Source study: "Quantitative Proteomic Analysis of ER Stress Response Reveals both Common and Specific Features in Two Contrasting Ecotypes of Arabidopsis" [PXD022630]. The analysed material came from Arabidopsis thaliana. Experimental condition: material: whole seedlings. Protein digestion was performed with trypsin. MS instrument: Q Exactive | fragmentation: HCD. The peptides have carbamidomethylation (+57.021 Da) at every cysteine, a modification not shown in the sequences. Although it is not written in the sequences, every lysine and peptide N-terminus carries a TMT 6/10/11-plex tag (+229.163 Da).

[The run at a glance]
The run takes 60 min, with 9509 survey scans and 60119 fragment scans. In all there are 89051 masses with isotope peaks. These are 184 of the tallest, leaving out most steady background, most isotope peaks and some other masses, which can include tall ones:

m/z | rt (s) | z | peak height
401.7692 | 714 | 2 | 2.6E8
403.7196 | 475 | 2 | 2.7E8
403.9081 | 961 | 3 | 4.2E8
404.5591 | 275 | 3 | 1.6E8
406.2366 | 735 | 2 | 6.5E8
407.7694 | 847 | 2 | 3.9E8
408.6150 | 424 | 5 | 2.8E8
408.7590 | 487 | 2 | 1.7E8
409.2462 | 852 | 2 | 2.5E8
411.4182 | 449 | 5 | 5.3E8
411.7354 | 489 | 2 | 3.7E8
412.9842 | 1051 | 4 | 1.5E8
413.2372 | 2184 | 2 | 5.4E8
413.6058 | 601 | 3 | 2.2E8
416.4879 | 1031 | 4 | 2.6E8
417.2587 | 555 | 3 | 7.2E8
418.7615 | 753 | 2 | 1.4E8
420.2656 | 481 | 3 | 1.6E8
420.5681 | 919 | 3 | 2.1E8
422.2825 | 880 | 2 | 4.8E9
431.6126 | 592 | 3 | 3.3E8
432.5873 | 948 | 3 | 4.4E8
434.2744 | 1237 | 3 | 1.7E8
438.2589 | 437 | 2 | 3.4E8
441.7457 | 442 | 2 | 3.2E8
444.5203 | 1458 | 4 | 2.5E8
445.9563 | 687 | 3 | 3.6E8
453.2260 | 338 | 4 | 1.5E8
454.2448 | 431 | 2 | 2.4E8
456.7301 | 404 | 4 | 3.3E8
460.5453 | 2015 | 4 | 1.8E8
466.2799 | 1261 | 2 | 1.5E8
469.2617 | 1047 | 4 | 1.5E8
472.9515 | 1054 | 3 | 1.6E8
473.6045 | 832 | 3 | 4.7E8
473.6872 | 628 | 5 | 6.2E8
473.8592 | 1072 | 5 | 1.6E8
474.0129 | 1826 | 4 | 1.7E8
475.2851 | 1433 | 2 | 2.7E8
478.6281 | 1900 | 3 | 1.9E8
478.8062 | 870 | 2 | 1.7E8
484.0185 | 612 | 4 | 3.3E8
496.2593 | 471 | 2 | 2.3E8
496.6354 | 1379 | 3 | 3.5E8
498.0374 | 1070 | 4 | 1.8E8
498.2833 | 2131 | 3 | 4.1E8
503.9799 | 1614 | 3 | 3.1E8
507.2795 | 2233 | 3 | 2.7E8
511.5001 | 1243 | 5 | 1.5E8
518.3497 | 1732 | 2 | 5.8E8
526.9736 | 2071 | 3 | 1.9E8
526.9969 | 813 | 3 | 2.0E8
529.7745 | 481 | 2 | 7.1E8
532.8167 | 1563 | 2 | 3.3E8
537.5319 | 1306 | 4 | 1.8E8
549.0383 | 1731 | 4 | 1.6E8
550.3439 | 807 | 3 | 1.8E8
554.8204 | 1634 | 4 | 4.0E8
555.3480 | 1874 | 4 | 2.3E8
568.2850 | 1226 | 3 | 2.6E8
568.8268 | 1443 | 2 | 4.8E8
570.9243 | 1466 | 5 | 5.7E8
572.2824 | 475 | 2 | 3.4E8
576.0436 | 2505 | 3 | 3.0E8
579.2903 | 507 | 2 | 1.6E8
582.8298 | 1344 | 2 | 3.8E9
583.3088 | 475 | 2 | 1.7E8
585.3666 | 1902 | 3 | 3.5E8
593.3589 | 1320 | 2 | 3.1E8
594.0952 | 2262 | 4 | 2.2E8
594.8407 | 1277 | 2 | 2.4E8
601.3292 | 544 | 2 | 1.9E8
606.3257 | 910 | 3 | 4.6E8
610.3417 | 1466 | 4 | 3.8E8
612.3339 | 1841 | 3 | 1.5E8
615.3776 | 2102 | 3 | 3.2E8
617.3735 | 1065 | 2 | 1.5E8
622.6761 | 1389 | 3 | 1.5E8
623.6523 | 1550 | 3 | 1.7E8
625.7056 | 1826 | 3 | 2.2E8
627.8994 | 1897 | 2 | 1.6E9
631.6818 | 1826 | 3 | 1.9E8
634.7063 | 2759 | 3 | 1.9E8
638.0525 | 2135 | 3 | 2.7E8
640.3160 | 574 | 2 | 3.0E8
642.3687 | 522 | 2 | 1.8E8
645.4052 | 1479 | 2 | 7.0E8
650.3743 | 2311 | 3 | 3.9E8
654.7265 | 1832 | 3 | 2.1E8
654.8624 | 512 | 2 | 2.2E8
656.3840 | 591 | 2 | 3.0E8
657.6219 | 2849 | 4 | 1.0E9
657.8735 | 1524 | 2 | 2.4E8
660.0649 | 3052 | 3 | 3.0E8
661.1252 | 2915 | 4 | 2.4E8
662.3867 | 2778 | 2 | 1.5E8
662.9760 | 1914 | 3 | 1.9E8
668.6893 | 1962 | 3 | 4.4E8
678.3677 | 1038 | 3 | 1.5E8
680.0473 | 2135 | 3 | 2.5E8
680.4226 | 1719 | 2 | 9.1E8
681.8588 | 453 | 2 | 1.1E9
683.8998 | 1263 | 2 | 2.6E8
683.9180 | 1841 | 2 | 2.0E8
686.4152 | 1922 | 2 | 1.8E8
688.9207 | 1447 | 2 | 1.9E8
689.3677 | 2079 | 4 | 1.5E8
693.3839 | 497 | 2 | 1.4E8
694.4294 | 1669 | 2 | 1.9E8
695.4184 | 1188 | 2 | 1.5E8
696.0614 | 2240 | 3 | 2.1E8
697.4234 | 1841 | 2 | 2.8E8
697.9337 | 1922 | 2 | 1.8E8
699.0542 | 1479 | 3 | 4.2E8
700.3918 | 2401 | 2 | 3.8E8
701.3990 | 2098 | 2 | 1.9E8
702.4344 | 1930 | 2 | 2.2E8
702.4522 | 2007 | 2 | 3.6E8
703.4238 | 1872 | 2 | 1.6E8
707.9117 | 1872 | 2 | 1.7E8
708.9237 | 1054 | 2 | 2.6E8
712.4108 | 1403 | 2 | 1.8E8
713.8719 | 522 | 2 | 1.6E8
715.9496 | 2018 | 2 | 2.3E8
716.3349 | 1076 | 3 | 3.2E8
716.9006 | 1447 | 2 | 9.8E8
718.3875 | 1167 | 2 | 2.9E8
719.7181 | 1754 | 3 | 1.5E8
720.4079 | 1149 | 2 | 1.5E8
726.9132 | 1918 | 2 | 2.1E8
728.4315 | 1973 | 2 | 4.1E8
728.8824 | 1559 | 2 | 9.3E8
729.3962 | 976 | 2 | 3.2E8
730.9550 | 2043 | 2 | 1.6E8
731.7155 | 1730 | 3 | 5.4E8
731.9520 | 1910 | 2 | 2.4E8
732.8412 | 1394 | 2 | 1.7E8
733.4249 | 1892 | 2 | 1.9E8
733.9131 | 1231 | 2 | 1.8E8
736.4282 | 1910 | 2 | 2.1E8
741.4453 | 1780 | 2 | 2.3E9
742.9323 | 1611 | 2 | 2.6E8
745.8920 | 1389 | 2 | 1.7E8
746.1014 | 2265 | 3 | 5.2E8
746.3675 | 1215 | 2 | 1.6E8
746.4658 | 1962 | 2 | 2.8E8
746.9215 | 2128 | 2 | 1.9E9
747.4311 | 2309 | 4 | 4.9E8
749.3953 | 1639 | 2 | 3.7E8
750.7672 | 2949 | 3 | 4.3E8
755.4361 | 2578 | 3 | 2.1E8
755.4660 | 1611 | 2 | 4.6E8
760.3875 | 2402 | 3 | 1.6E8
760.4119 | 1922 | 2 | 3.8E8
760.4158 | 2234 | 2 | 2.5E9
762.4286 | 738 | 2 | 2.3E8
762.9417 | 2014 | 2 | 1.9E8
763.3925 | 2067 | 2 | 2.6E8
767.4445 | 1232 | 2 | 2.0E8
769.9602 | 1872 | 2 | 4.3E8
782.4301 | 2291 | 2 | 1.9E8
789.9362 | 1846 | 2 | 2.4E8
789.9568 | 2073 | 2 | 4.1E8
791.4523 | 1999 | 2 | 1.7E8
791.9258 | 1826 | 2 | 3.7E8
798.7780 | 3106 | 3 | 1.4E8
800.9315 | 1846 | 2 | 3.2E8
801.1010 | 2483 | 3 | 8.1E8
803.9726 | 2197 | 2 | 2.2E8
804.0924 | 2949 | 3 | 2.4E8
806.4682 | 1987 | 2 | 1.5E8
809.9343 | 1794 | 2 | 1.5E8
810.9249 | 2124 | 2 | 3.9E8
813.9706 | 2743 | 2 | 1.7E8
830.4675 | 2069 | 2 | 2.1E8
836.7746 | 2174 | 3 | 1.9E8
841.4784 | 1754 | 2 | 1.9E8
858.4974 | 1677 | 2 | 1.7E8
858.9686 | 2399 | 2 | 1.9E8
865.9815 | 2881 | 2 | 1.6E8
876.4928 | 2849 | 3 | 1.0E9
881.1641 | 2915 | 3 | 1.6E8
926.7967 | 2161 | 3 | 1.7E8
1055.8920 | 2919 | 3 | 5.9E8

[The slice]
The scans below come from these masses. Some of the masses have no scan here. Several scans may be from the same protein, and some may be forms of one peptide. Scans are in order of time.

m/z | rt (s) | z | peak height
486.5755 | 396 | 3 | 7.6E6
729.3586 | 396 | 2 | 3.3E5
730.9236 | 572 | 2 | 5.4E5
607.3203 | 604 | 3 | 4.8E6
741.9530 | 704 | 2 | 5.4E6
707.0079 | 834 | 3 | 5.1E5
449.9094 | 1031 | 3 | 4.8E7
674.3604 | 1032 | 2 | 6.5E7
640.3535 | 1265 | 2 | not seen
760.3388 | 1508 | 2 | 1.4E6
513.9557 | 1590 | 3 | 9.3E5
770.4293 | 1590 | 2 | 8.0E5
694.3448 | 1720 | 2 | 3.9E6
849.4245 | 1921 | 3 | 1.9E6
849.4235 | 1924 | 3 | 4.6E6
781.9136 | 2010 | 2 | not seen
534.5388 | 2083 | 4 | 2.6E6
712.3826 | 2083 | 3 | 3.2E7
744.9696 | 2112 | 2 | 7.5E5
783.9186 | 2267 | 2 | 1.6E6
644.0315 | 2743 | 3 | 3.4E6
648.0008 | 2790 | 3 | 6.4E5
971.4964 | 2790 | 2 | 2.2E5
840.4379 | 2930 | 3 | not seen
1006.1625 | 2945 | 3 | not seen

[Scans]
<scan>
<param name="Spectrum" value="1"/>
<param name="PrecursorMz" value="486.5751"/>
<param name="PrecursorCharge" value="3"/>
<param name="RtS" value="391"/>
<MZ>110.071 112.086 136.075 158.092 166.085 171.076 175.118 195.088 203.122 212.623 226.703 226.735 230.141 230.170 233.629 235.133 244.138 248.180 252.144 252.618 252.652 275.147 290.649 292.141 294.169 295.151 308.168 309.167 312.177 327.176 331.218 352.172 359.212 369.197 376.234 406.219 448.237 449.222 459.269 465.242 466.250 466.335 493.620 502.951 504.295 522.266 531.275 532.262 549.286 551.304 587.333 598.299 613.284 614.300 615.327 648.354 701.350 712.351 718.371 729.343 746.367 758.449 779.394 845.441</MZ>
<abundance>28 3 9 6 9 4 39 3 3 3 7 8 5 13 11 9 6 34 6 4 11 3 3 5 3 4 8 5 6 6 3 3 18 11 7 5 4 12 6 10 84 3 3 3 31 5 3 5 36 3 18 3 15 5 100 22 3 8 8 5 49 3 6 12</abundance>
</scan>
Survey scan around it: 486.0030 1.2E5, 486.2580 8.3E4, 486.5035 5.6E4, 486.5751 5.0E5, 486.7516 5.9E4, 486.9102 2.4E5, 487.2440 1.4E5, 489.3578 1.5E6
Rank 1: EQQMVM(ox)PGHR
Confidence in the match: secure
Runners-up: none
Fragment assignments:
175.118 → y1
312.177 → y2
369.197 → y3
466.250 → y4
233.629 → y4++
613.284 → y5
712.351 → y6
359.212 → b1
615.327 → b3
746.367 → b4
845.441 → b5
158.092 → y1-NH3
294.169 → y2-H2O
295.151 → y2-NH3
352.172 → y3-NH3
448.237 → y4-H2O
449.222 → y4-NH3
549.286 → y5-CH4SO
648.354 → y6-CH4SO
779.394 → y7-CH4SO
598.299 → b3-NH3
729.343 → b4-NH3
331.218 → a1
459.269 → a2
587.333 → a3
718.371 → a4
465.242 → prec-CH4SO+++
195.088 → int(GH)
292.141 → int(PGH)
110.071 → imm. H
112.086 → imm. R-NH3
230.170 → cleaved tag

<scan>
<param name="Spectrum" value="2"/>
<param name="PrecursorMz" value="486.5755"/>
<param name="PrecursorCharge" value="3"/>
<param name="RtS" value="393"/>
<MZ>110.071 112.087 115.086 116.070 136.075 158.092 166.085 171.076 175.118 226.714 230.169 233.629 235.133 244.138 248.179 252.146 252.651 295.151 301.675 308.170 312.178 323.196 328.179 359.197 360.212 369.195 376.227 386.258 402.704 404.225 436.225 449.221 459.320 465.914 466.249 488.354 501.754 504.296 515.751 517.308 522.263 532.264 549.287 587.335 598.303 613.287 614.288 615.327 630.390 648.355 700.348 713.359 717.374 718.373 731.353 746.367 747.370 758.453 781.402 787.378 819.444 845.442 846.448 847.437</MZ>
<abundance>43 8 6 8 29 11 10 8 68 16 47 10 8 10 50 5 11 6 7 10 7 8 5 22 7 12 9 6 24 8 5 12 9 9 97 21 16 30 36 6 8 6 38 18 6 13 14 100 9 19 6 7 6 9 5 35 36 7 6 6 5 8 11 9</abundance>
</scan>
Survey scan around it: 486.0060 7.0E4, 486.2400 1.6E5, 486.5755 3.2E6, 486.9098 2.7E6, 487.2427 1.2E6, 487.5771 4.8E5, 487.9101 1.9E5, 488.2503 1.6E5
The same precursor as scan 1 and at about the same time. Recurring here: that scan's b4, b5, y1, y2, y3, y4, y4++ and y5.
Rank 1: EQQMVM(ox)PGHR
Confidence in the match: secure
Runners-up: none
Fragment assignments:
175.118 → y1
312.178 → y2
369.195 → y3
466.249 → y4
233.629 → y4++
613.287 → y5
615.327 → b3
746.367 → b4
845.442 → b5
158.092 → y1-NH3
295.151 → y2-NH3
449.221 → y4-NH3
549.287 → y5-CH4SO
648.355 → y6-CH4SO
598.303 → b3-NH3
587.335 → a3
718.373 → a4
110.071 → imm. H
112.087 → imm. R-NH3
230.169 → cleaved tag

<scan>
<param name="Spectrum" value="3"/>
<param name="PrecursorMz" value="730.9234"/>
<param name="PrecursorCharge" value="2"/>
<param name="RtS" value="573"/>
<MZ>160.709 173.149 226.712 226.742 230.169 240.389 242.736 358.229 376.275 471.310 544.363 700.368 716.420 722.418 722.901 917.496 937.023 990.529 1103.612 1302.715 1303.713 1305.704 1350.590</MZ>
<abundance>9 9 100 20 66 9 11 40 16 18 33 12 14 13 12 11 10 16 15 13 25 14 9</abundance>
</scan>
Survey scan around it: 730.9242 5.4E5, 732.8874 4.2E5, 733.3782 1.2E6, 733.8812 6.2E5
Rank 1: QLSASNSPAK
Confidence in the match: probable
Runners-up: none
Fragment assignments:
376.275 → y1
544.363 → y3
990.529 → y8
1103.612 → y9
358.229 → b1
471.310 → b2
716.420 → b5
917.496 → b7
722.418 → prec-NH3++
230.169 → cleaved tag

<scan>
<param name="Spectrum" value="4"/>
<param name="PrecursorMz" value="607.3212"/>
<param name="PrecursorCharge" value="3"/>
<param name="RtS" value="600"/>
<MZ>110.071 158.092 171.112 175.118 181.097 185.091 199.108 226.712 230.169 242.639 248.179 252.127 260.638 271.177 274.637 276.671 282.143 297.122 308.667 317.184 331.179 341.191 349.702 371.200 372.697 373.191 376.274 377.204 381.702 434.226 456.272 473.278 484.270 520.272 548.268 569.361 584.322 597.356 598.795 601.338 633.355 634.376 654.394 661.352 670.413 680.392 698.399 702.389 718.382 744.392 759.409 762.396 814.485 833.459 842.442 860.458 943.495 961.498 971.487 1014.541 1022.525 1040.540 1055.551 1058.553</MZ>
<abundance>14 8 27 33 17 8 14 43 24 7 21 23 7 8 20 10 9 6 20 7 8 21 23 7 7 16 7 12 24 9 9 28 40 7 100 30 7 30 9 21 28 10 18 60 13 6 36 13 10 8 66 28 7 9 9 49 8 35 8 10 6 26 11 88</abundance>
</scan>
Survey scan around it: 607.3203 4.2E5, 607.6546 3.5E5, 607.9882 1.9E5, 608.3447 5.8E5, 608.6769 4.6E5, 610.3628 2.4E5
Rank 1: M(ox)GNITPTTGTQGQIR
Confidence in the match: secure
Runners-up: none
Fragment assignments:
175.118 → y1
473.278 → y4
601.338 → y5
702.389 → y6
759.409 → y7
860.458 → y8
961.498 → y9
1058.553 → y10
377.204 → b1
434.226 → b2
548.268 → b3
661.352 → b4
762.396 → b5
158.092 → y1-NH3
271.177 → y2-NH3
371.200 → y7-H2O++
1040.540 → y10-H2O
484.270 → b3-CH4SO
597.356 → b4-CH4SO
698.399 → b5-CH4SO
744.392 → b5-H2O
520.272 → a3
633.355 → a4
171.112 → int(TP-CO)
181.097 → int(TP-H2O)
199.108 → int(TP)
230.169 → cleaved tag

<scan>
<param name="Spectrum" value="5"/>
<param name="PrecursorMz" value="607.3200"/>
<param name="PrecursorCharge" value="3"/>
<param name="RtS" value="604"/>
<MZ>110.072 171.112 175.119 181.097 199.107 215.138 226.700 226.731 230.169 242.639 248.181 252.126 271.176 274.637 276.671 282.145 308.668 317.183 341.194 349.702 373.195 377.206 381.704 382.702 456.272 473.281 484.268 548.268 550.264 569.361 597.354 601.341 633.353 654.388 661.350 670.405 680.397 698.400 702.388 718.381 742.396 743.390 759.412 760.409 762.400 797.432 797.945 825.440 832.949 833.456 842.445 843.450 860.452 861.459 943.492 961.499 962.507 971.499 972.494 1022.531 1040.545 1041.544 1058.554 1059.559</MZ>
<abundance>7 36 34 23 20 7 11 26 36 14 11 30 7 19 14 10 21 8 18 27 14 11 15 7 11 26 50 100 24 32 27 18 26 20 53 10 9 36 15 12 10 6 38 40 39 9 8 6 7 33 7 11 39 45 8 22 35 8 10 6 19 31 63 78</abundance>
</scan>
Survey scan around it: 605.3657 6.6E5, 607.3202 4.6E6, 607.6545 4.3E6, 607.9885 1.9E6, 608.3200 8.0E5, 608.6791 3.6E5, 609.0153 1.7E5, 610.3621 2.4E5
Same precursor as scan 4 and at about the same time. Recurring here: that scan's y1, y4, y5, y6, y7, y8, y9 and y10.
Rank 1: M(ox)GNITPTTGTQGQIR
Confidence in the match: secure
Runners-up: none
Fragment assignments:
175.119 → y1
473.281 → y4
601.341 → y5
702.388 → y6
759.412 → y7
860.452 → y8
961.499 → y9
1058.554 → y10
377.206 → b1
548.268 → b3
661.350 → b4
762.400 → b5
271.176 → y2-NH3
1040.545 → y10-H2O
484.268 → b3-CH4SO
597.354 → b4-CH4SO
698.400 → b5-CH4SO
633.353 → a4
230.169 → cleaved tag
1059.559 → y10 iso1

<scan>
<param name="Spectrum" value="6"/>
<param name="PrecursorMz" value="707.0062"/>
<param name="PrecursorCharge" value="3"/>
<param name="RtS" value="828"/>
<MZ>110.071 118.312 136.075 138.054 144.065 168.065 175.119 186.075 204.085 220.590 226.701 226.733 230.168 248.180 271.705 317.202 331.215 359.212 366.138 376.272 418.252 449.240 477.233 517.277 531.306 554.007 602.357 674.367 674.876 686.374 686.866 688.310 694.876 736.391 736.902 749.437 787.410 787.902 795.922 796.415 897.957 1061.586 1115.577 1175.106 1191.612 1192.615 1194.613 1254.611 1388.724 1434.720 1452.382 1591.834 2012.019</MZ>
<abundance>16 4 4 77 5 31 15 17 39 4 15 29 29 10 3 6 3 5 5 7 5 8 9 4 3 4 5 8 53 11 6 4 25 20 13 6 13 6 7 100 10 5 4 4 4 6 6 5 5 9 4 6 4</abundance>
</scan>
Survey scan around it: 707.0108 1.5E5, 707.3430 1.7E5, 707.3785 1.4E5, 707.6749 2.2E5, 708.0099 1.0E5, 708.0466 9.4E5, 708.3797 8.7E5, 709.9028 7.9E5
Rank 1: SCPN(HexNAc2Hex2)VTNIVR
Confidence in the match: probable
Runners-up: none
Fragment assignments:
175.119 → y1
602.357 → y5
317.202 → b1
477.233 → b2
688.310 → b4
787.410 → b5
1115.577 → b8
449.240 → a2
138.054 → HexNAc fragment
144.065 → HexNAc fragment
168.065 → HexNAc-2H2O
186.075 → HexNAc-H2O
204.085 → HexNAc
366.138 → HexHexNAc
694.876 → Y0++
796.415 → Y1++
897.957 → Y2++
1388.724 → Y0
1591.834 → Y1
230.168 → cleaved tag

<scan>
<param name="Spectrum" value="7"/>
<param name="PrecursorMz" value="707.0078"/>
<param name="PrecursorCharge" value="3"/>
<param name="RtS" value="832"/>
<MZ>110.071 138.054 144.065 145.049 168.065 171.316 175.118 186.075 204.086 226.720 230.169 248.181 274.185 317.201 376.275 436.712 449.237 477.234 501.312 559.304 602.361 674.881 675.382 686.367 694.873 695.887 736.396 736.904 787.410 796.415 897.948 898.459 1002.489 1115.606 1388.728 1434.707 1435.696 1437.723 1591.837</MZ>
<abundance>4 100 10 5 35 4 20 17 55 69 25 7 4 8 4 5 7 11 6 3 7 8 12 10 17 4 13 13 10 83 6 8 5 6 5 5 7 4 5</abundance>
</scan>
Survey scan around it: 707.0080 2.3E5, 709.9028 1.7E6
Rank 1: SCPN(HexNAc2Hex2)VTNIVR
Confidence in the match: probable
Runners-up: none
Fragment assignments:
175.118 → y1
274.185 → y2
501.312 → y4
602.361 → y5
317.201 → b1
477.234 → b2
787.410 → b5
1002.489 → b7
449.237 → a2
138.054 → HexNAc fragment
144.065 → HexNAc fragment
168.065 → HexNAc-2H2O
186.075 → HexNAc-H2O
204.086 → HexNAc
694.873 → Y0++
796.415 → Y1++
897.948 → Y2++
1388.728 → Y0
1591.837 → Y1
230.169 → cleaved tag
898.459 → Y2++ iso1

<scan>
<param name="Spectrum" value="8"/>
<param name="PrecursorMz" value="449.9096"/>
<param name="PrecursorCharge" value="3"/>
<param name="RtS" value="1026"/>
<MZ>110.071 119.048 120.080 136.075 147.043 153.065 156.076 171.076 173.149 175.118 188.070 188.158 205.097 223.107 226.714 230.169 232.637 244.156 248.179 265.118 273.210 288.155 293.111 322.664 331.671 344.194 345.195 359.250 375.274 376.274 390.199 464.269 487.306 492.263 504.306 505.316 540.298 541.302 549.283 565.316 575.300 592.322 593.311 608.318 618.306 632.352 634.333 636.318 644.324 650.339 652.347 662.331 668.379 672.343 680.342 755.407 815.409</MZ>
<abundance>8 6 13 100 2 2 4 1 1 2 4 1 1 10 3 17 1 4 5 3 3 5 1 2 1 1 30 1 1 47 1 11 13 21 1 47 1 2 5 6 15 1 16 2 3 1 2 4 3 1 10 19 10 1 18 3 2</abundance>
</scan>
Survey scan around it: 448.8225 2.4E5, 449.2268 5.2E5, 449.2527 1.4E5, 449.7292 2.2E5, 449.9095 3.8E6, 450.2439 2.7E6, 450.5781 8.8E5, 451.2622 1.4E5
Rank 1: DFTSYEK
Confidence in the match: secure
Runners-up: none
Fragment assignments:
376.274 → y1
505.316 → y2
668.379 → y3
755.407 → y4
345.195 → b1
492.263 → b2
593.311 → b3
680.342 → b4
359.250 → y1-NH3
487.306 → y2-H2O
244.156 → y2-H2O++
575.300 → b3-H2O
662.331 → b4-H2O
464.269 → a2
565.316 → a3
652.347 → a4
265.118 → int(YE-CO)
293.111 → int(YE)
120.080 → imm. F
136.075 → imm. Y
230.169 → cleaved tag

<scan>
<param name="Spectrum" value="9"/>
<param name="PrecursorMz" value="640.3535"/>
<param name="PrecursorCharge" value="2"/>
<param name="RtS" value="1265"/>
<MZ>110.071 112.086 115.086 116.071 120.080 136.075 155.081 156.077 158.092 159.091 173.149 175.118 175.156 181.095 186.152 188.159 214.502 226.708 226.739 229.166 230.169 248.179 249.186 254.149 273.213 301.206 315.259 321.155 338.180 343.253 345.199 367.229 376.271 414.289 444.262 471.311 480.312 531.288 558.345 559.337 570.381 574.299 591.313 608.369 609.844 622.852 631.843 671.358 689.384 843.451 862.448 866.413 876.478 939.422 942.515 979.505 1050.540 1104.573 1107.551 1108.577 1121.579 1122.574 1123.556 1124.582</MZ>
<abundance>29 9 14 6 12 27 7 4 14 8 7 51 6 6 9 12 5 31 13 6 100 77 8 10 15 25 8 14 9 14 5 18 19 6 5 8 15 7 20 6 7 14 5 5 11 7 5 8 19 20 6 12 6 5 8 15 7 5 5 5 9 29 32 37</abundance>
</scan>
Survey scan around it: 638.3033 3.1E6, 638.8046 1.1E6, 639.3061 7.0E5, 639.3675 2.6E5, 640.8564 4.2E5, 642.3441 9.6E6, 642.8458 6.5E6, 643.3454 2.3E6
Rank 1: ALGSMPGVYR
Confidence in the match: secure
Runners-up: none
Fragment assignments:
175.118 → y1
338.180 → y2
591.313 → y5
866.413 → y8
979.505 → y9
301.206 → b1
414.289 → b2
471.311 → b3
558.345 → b4
689.384 → b5
843.451 → b7
942.515 → b8
158.092 → y1-NH3
321.155 → y2-NH3
574.299 → y5-NH3
273.213 → a1
631.843 → prec-NH3++
254.149 → int(PGV)
112.086 → imm. R-NH3
136.075 → imm. Y
230.169 → cleaved tag

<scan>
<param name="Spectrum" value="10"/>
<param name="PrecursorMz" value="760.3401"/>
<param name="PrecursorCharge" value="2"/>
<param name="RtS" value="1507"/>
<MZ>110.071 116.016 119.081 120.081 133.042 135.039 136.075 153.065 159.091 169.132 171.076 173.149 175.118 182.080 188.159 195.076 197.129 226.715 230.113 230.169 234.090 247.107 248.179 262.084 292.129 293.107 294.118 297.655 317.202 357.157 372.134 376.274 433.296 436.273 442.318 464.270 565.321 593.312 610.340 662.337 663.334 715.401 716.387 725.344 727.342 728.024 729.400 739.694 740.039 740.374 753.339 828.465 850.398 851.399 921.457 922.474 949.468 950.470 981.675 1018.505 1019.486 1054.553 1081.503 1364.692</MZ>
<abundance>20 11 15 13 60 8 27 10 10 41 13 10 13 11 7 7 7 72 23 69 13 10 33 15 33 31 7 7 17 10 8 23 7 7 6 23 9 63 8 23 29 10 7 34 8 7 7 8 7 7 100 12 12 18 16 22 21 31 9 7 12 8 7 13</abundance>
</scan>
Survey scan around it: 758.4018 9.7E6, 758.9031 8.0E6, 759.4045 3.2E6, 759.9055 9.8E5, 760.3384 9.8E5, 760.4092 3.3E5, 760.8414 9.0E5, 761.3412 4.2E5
Rank 1: SFECPVCTQY
Confidence in the match: secure
Runners-up: none
Fragment assignments:
182.080 → y1
317.202 → b1
464.270 → b2
593.312 → b3
753.339 → b4
850.398 → b5
949.468 → b6
292.129 → y2-H2O
293.107 → y2-NH3
436.273 → a2
565.321 → a3
725.344 → a4
921.457 → a6
357.157 → int(CPV)
120.081 → imm. F
133.042 → imm. C(cam)
136.075 → imm. Y
230.169 → cleaved tag

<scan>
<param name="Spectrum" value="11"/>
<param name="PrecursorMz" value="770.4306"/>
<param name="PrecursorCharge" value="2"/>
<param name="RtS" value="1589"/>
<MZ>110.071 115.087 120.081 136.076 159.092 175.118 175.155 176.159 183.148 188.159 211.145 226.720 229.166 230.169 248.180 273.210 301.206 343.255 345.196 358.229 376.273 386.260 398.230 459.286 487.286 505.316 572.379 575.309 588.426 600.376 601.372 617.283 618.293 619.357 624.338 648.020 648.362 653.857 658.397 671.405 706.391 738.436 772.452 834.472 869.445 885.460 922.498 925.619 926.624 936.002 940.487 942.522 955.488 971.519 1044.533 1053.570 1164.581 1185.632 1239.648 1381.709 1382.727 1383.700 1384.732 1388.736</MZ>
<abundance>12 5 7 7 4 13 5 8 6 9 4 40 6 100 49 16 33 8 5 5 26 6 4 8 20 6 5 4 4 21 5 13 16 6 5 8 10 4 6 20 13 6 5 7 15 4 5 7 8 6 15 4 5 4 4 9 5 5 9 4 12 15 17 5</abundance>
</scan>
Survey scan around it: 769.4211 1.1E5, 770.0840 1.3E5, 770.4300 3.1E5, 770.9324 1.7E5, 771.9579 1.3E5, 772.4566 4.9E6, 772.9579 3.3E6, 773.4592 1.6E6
Rank 1: AWLAYSNEK
Confidence in the match: secure
Runners-up: none
Fragment assignments:
376.273 → y1
505.316 → y2
619.357 → y3
706.391 → y4
869.445 → y5
940.487 → y6
1053.570 → y7
1239.648 → y8
301.206 → b1
487.286 → b2
671.405 → b4
834.472 → b5
1164.581 → b8
273.210 → a1
459.286 → a2
572.379 → a3
136.076 → imm. Y
159.092 → imm. W
230.169 → cleaved tag

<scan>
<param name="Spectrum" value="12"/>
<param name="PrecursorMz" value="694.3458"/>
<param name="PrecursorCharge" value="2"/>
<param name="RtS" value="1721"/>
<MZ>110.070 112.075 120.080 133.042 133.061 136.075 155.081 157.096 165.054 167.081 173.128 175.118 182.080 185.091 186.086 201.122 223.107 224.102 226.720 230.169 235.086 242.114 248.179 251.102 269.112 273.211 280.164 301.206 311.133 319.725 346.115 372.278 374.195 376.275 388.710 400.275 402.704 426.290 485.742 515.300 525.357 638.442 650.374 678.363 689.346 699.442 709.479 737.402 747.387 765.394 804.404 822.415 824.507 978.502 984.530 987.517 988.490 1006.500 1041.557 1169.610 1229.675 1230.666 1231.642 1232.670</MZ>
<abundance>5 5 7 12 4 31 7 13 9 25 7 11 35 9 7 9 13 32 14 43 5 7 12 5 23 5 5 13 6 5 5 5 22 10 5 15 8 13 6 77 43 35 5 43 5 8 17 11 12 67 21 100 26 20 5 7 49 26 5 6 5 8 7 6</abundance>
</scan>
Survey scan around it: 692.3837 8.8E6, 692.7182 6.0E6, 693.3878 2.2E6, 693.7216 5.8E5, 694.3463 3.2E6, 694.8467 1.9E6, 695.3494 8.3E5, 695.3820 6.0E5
Rank 1: AVDYSGPSLSY
Confidence in the match: secure
Runners-up: none
Fragment assignments:
182.080 → y1
269.112 → y2
301.206 → b1
400.275 → b2
515.300 → b3
678.363 → b4
765.394 → b5
822.415 → b6
1006.500 → b8
251.102 → y2-H2O
747.387 → b5-H2O
804.404 → b6-H2O
988.490 → b8-H2O
273.211 → a1
372.278 → a2
650.374 → a4
737.402 → a5
978.502 → a8
155.081 → int(GP)
157.096 → int(PS-CO)
167.081 → int(PS-H2O)
173.128 → int(SL-CO)
185.091 → int(PS)
201.122 → int(SL)
224.102 → int(SGP-H2O)
242.114 → int(SGP)
136.075 → imm. Y
230.169 → cleaved tag

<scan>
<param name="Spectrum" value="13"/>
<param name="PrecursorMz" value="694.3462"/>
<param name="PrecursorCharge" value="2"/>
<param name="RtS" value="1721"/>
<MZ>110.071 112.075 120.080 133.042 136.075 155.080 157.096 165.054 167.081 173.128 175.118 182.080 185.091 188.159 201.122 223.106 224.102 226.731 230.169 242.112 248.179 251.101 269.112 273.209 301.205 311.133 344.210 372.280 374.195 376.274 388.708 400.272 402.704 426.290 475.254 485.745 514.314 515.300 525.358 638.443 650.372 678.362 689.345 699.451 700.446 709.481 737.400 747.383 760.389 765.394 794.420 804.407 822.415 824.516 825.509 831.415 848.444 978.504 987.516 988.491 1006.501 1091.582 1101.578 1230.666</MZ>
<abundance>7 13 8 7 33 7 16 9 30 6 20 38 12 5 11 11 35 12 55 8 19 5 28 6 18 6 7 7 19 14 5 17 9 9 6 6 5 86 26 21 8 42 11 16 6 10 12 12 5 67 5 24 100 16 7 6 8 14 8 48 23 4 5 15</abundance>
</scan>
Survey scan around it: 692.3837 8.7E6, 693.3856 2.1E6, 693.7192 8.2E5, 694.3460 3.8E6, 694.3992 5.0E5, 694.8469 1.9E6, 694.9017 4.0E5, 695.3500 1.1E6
The same precursor as scan 12 and at about the same time. The peaks in common include that scan's b2, b3, b4, b5, b6, b8, y1 and y2.
Rank 1: AVDYSGPSLSY
Confidence in the match: secure
Runners-up: none
Fragment assignments:
182.080 → y1
269.112 → y2
301.205 → b1
400.272 → b2
515.300 → b3
678.362 → b4
765.394 → b5
822.415 → b6
1006.501 → b8
251.101 → y2-H2O
747.383 → b5-H2O
804.407 → b6-H2O
988.491 → b8-H2O
1101.578 → b9-H2O
273.209 → a1
372.280 → a2
650.372 → a4
737.400 → a5
794.420 → a6
978.504 → a8
155.080 → int(GP)
157.096 → int(PS-CO)
167.081 → int(PS-H2O)
173.128 → int(SL-CO)
185.091 → int(PS)
201.122 → int(SL)
224.102 → int(SGP-H2O)
242.112 → int(SGP)
136.075 → imm. Y
230.169 → cleaved tag

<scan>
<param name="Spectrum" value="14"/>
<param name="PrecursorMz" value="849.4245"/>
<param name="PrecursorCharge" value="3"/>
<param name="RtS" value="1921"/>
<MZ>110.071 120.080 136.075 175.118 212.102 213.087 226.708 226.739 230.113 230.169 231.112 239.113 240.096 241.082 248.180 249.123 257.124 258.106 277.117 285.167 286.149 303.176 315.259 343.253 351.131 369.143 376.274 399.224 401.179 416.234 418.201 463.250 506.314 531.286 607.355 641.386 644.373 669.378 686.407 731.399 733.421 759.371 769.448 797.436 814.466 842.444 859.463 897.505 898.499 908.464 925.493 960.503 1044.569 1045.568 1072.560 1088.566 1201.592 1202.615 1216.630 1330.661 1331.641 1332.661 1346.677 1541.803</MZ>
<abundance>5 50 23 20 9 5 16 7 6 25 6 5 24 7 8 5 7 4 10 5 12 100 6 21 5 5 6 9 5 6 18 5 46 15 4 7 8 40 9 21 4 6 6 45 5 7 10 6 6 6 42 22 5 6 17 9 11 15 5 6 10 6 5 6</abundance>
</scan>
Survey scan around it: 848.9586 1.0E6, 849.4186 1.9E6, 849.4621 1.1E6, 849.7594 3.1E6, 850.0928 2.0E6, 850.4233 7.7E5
Rank 1: IYYQQFEEQQTQSLIDQR
Confidence in the match: secure
Runners-up: none
Fragment assignments:
175.118 → y1
303.176 → y2
418.201 → y3
531.286 → y4
644.373 → y5
731.399 → y6
859.463 → y7
960.503 → y8
1088.566 → y9
1216.630 → y10
343.253 → b1
506.314 → b2
669.378 → b3
797.436 → b4
925.493 → b5
1072.560 → b6
1201.592 → b7
285.167 → y2-H2O
286.149 → y2-NH3
401.179 → y3-NH3
908.464 → b5-NH3
315.259 → a1
641.386 → a3
769.448 → a4
897.505 → a5
1044.569 → a6
212.102 → int(QT-H2O)
230.113 → int(QT)
240.096 → int(EQ-H2O)
249.123 → int(FE-CO)
257.124 → int(QQ)
258.106 → int(EQ)
277.117 → int(FE)
120.080 → imm. F
136.075 → imm. Y
230.169 → cleaved tag
898.499 → a5 iso1
1045.568 → a6 iso1
1202.615 → b7 iso1

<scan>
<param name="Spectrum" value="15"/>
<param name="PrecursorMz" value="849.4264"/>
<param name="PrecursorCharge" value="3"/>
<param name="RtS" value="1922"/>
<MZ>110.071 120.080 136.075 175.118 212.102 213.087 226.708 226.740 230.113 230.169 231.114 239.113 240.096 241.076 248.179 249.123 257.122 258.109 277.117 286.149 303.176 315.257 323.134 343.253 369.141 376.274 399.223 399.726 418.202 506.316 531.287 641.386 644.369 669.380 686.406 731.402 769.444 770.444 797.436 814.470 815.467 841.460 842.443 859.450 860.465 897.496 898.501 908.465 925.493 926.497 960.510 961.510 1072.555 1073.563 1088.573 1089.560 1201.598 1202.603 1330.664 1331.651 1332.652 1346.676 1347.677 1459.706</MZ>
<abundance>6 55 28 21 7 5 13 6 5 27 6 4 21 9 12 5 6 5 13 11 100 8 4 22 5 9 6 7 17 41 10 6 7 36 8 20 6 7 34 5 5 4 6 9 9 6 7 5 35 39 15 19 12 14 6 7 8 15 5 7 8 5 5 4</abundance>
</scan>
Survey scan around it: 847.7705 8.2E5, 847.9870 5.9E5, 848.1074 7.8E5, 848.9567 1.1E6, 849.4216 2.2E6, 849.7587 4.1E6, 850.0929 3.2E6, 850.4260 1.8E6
Same precursor as scan 14 and at about the same time. The peaks in common include that scan's y2, y3, y4, y5, y6, y7, y8 and y9.
Rank 1: IYYQQFEEQQTQSLIDQR
Confidence in the match: secure
Runners-up: none
Fragment assignments:
175.118 → y1
303.176 → y2
418.202 → y3
531.287 → y4
644.369 → y5
731.402 → y6
859.450 → y7
960.510 → y8
1088.573 → y9
343.253 → b1
506.316 → b2
669.380 → b3
797.436 → b4
925.493 → b5
1072.555 → b6
1201.598 → b7
1330.664 → b8
286.149 → y2-NH3
841.460 → y7-H2O
842.443 → y7-NH3
908.465 → b5-NH3
315.257 → a1
641.386 → a3
769.444 → a4
897.496 → a5
212.102 → int(QT-H2O)
230.113 → int(QT)
240.096 → int(EQ-H2O)
249.123 → int(FE-CO)
257.122 → int(QQ)
258.109 → int(EQ)
277.117 → int(FE)
120.080 → imm. F
136.075 → imm. Y
230.169 → cleaved tag
860.465 → y7 iso1
926.497 → b5 iso1
1073.563 → b6 iso1
1089.560 → y9 iso1
1331.651 → b8 iso1
1332.652 → b8 iso2

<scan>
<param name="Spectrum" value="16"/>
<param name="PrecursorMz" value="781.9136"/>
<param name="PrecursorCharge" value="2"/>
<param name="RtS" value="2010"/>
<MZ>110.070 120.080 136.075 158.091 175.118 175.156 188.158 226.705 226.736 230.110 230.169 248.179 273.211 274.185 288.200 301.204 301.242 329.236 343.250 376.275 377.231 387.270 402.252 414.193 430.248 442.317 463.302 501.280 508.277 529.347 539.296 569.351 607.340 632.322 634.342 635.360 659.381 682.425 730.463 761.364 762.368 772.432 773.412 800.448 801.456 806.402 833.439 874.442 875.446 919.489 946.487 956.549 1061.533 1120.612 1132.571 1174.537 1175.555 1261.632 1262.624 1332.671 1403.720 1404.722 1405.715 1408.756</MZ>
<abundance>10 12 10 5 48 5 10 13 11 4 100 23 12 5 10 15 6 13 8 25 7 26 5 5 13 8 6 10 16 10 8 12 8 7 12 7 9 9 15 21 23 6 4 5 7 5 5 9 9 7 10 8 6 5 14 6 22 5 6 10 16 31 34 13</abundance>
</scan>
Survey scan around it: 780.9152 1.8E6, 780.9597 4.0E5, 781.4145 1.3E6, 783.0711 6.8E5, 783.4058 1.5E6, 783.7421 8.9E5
Rank 1: AEAMELAN(deam)DLVR isolated at M+1
Confidence in the match: uncertain
Runners-up: AEAMELANDLVR isolated at M+2, outside chance
Fragment assignments, assuming the first:
175.118 → y1
274.185 → y2
387.270 → y3
801.456 → y7
1061.533 → y9
1132.571 → y10
1261.632 → y11
301.204 → b1
430.248 → b2
501.280 → b3
632.322 → b4
761.364 → b5
874.442 → b6
1175.555 → b9
158.091 → y1-NH3
273.211 → a1
402.252 → a2
772.432 → prec-H2O++
230.169 → cleaved tag
762.368 → b5 iso1
875.446 → b6 iso1
1262.624 → y11 iso1

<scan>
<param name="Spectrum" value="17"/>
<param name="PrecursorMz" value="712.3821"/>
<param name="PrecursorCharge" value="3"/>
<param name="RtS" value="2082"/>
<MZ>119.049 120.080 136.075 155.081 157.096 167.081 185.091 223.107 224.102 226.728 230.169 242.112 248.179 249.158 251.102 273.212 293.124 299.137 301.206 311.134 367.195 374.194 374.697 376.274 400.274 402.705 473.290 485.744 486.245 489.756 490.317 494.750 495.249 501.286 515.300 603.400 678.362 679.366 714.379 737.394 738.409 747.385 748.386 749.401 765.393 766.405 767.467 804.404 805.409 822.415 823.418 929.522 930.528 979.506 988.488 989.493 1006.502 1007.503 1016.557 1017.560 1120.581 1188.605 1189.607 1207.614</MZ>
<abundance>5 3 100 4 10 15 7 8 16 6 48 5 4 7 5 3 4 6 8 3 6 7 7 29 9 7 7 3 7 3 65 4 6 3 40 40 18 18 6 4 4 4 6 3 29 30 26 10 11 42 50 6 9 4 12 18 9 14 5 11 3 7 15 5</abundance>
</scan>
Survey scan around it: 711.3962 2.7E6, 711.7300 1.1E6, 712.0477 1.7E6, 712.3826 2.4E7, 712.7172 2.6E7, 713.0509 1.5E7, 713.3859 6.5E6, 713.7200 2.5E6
Compared with scan 13, the neutral mass is about 747.45 Da heavier. The peaks in common include scan 13's b1, b2, b3, b4, b5, b6 and b8. Shifted by that mass: scan 13's y1 to 929.522 (y5 here), y2 to 1016.557 (y6 here).
Rank 1: AVDYSGPSLSYYINK
Confidence in the match: secure
Runners-up: none
Fragment assignments:
376.274 → y1
490.317 → y2
603.400 → y3
929.522 → y5
1016.557 → y6
301.206 → b1
400.274 → b2
515.300 → b3
678.362 → b4
765.393 → b5
822.415 → b6
1006.502 → b8
473.290 → y2-NH3
747.385 → b5-H2O
804.404 → b6-H2O
988.488 → b8-H2O
1188.605 → b10-H2O
273.212 → a1
737.394 → a5
155.081 → int(GP)
157.096 → int(PS-CO)
167.081 → int(PS-H2O)
185.091 → int(PS)
223.107 → int(YS-CO)
224.102 → int(SGP-H2O)
242.112 → int(SGP)
251.102 → int(YS)
136.075 → imm. Y
230.169 → cleaved tag
738.409 → a5 iso1

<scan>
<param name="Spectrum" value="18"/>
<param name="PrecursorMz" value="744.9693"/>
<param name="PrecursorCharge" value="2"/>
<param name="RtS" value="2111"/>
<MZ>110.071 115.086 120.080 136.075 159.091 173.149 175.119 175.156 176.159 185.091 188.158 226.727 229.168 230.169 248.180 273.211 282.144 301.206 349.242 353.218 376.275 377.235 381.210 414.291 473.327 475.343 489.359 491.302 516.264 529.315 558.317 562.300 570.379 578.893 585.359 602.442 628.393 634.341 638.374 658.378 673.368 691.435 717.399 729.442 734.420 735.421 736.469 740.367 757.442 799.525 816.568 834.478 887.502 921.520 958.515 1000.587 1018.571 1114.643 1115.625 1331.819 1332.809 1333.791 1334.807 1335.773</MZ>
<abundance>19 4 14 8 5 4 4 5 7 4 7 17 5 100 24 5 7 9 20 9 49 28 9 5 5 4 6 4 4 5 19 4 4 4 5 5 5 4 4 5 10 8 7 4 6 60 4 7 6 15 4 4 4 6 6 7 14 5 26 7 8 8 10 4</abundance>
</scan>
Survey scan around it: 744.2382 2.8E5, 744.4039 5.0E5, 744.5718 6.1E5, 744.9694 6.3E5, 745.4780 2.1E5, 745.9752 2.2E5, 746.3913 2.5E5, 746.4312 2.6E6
Rank 1: ALGSDLTLIK
Confidence in the match: secure
Runners-up: none
Fragment assignments:
376.275 → y1
489.359 → y2
602.442 → y3
816.568 → y5
301.206 → b1
414.291 → b2
673.368 → b5
887.502 → b7
1000.587 → b8
273.211 → a1
230.169 → cleaved tag

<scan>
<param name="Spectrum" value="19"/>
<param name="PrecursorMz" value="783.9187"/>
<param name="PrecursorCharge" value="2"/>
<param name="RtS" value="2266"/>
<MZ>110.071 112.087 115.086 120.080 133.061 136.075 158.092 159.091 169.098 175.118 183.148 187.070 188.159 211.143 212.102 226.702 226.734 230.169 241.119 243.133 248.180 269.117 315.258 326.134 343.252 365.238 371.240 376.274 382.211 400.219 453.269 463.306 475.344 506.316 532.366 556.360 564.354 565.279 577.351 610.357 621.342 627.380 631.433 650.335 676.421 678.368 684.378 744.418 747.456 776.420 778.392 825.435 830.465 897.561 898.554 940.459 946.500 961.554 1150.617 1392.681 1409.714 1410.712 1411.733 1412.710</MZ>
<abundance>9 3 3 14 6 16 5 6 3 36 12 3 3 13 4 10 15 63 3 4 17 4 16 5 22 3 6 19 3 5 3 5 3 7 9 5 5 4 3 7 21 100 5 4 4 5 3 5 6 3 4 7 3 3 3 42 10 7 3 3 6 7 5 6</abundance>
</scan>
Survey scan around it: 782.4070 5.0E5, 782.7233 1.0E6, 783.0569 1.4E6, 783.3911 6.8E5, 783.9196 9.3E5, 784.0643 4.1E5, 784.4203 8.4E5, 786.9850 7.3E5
Rank 1: LYDGFDPILER
Confidence in the match: secure
Runners-up: none
Fragment assignments:
175.118 → y1
627.380 → y5
946.500 → y8
343.252 → b1
506.316 → b2
621.342 → b3
678.368 → b4
825.435 → b5
940.459 → b6
1150.617 → b8
158.092 → y1-NH3
400.219 → y3-NH3
610.357 → y5-NH3
315.258 → a1
183.148 → int(PI-CO)
211.143 → int(PI)
243.133 → int(LE)
453.269 → int(PILE)
112.087 → imm. R-NH3
120.080 → imm. F
136.075 → imm. Y
230.169 → cleaved tag

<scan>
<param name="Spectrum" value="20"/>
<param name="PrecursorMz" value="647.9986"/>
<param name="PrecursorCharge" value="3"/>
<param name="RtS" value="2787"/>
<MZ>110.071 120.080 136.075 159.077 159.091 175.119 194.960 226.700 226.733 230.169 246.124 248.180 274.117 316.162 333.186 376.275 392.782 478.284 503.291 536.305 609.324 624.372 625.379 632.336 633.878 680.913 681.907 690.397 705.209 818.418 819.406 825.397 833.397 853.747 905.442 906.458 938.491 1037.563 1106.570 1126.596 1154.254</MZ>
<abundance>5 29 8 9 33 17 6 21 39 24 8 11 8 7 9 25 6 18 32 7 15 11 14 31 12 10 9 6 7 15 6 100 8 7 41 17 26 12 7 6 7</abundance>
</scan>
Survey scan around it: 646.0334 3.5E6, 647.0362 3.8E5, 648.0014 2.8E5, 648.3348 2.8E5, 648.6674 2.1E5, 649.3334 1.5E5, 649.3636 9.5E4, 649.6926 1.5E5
Rank 1: TFMTN(deam)LVSWEAVSAR
Confidence in the match: secure
Runners-up: none
Fragment assignments:
175.119 → y1
333.186 → y3
503.291 → y5
632.336 → y6
818.418 → y7
905.442 → y8
478.284 → b2
609.324 → b3
825.397 → b5
938.491 → b6
316.162 → y3-NH3
1106.570 → b8-H2O
159.077 → int(SA)
246.124 → int(SW-CO)
274.117 → int(SW)
120.080 → imm. F
159.091 → imm. W
230.169 → cleaved tag
906.458 → y8 iso1

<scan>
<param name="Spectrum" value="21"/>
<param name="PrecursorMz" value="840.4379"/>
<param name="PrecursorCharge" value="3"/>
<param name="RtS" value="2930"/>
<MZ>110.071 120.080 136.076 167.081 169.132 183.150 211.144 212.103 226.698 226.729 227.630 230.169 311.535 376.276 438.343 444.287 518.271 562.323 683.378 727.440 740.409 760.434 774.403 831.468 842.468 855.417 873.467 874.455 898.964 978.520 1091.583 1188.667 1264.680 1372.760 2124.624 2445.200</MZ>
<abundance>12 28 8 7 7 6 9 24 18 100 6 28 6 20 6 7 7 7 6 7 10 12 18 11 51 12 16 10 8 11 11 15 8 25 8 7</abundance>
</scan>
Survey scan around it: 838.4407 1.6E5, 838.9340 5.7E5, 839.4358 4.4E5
Rank 1: FGQPDVFAYNALINGFCK
Confidence in the match: probable
Runners-up: none
Fragment assignments:
376.276 → y1
683.378 → y3
740.409 → y4
562.323 → b3
774.403 → b5
873.467 → b6
1091.583 → b8
120.080 → imm. F
136.076 → imm. Y
230.169 → cleaved tag

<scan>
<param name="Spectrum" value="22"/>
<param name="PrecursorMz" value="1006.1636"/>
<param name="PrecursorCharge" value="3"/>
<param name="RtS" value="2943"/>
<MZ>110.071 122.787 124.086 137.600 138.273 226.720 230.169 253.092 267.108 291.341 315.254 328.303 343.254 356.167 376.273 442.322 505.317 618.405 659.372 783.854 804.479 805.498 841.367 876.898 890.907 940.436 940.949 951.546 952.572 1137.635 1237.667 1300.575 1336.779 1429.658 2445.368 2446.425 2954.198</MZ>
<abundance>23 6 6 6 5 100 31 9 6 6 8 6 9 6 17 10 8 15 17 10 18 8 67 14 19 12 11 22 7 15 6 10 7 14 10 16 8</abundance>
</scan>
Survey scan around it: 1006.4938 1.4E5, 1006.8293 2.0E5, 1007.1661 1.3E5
Rank 1: IVGCPGGEGEDEHDVVWFWLEK
Confidence in the match: secure
Runners-up: none
Fragment assignments:
376.273 → y1
505.317 → y2
618.405 → y3
804.479 → y4
951.546 → y5
1137.635 → y6
343.254 → b1
442.322 → b2
659.372 → b4
1429.658 → b12
783.854 → b13++
841.367 → b14++
890.907 → b15++
940.436 → b16++
315.254 → a1
253.092 → int(HD)
267.108 → int(EH)
110.071 → imm. H
230.169 → cleaved tag
940.949 → b16++ iso1

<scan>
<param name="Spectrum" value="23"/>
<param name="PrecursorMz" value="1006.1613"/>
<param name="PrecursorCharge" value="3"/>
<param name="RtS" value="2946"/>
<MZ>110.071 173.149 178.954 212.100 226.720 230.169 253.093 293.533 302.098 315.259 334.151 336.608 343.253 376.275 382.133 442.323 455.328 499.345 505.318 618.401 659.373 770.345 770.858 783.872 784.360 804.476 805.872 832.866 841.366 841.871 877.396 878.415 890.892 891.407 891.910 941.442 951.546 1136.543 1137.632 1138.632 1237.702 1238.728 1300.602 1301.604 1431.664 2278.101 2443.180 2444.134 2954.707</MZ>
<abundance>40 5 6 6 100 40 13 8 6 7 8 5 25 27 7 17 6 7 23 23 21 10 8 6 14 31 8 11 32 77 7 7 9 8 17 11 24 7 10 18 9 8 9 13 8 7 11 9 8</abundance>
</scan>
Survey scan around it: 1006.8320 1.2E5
The same precursor as scan 22 and at about the same time. Recurring here: scan 22's b14++, b15++, y1, y2, y3, y4, y5 and y6.
Rank 1: IVGCPGGEGEDEHDVVWFWLEK
Confidence in the match: secure
Runners-up: none
Fragment assignments:
376.275 → y1
505.318 → y2
618.401 → y3
804.476 → y4
951.546 → y5
1137.632 → y6
343.253 → b1
442.323 → b2
499.345 → b3
659.373 → b4
1300.602 → b11
841.366 → b14++
890.892 → b15++
315.259 → a1
212.100 → int(PGG)
302.098 → int(GED)
382.133 → int(DEH)
110.071 → imm. H
230.169 → cleaved tag
891.407 → b15++ iso1
891.910 → b15++ iso2
1301.604 → b11 iso1

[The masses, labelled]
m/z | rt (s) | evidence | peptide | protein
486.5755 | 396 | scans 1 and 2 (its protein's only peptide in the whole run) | EQQMVM(ox)PGHR | Translocon Sec61/SecY plug domain-containing protein (A0A654EQ54) (rests on one peptide)
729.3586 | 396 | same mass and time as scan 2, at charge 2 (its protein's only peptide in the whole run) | EQQMVM(ox)PGHR | Translocon Sec61/SecY plug domain-containing protein (A0A654EQ54) (rests on one peptide)
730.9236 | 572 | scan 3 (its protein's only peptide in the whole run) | QLSASNSPAK | FTSHI3 (rests on one peptide)
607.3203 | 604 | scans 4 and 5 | M(ox)GNITPTTGTQGQIR | PER34 (or a close relative)
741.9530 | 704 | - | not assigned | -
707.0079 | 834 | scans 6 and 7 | SCPN(HexNAc2Hex2)VTNIVR | PER34
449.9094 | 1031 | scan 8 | DFTSYEK | FSD1
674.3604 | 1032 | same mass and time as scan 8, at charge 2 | DFTSYEK | FSD1
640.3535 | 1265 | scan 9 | ALGSMPGVYR | SPS1 (or a close relative)
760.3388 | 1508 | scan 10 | SFECPVCTQY | COX5B-2 (or a close relative)
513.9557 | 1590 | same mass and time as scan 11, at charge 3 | AWLAYSNEK | FSD1
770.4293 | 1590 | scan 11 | AWLAYSNEK | FSD1
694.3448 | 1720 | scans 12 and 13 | AVDYSGPSLSY | MPH1
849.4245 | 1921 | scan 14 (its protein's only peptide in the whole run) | IYYQQFEEQQTQSLIDQR | At4g03120 (rests on one peptide)
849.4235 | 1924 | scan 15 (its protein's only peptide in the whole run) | IYYQQFEEQQTQSLIDQR | At4g03120 (rests on one peptide)
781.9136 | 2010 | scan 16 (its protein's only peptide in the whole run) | AEAMELAN(deam)DLVR isolated at M+1 (uncertain) | At3g04760 (rests on one peptide)
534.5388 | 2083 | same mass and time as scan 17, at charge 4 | AVDYSGPSLSYYINK | MPH1
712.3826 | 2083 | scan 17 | AVDYSGPSLSYYINK | MPH1
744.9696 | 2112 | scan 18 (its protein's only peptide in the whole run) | ALGSDLTLIK | CRY2 (rests on one peptide)
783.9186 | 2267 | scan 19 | LYDGFDPILER | SPS1
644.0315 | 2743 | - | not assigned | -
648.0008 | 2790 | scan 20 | TFMTN(deam)LVSWEAVSAR | FSD1
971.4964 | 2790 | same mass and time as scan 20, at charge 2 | TFMTN(deam)LVSWEAVSAR | FSD1
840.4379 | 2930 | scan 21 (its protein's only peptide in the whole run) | FGQPDVFAYNALINGFCK | At3g04760 (rests on one peptide)
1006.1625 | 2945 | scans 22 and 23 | IVGCPGGEGEDEHDVVWFWLEK | COX5B-2 (or a close relative)

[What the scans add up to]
- Scans 4, 5, 6 and 7: 2 peptides of Peroxidase 34 (PER34, Q9SMU8). These scans cover residues 40-49 and 314-328 of its 353 residues. 1 of the peptides could also come from a close relative.
- Scans 8, 11 and 20: 3 peptides of Superoxide dismutase [Fe] 1, chloroplastic (FSD1, P21276). These scans cover residues 113-119, 137-145 and 189-203 of its 212 residues.
- Scans 9 and 19: 2 peptides of Sucrose-phosphate synthase 1 (SPS1, Q94BT0). These scans cover residues 205-214 and 397-407 of its 1043 residues. 1 of the peptides could also come from a close relative.
- Scans 10, 22 and 23: 2 peptides of Cytochrome c oxidase subunit 5b-2, mitochondrial (COX5B-2, Q9SSB8). These scans cover residues 118-139 and 142-151 of its 171 residues. Each could also come from a close relative.
- Scans 12, 13 and 17: 2 peptides of Protein MAINTENANCE OF PSII UNDER HIGH LIGHT 1 (MPH1, Q9FL44). These scans cover residues 159-173 of its 235 residues.
- Scans 16 and 21: 2 peptides of Pentatricopeptide repeat-containing protein At3g04760, chloroplastic (At3g04760, Q9SR00). These scans cover residues 153-170 and 560-571 of its 602 residues.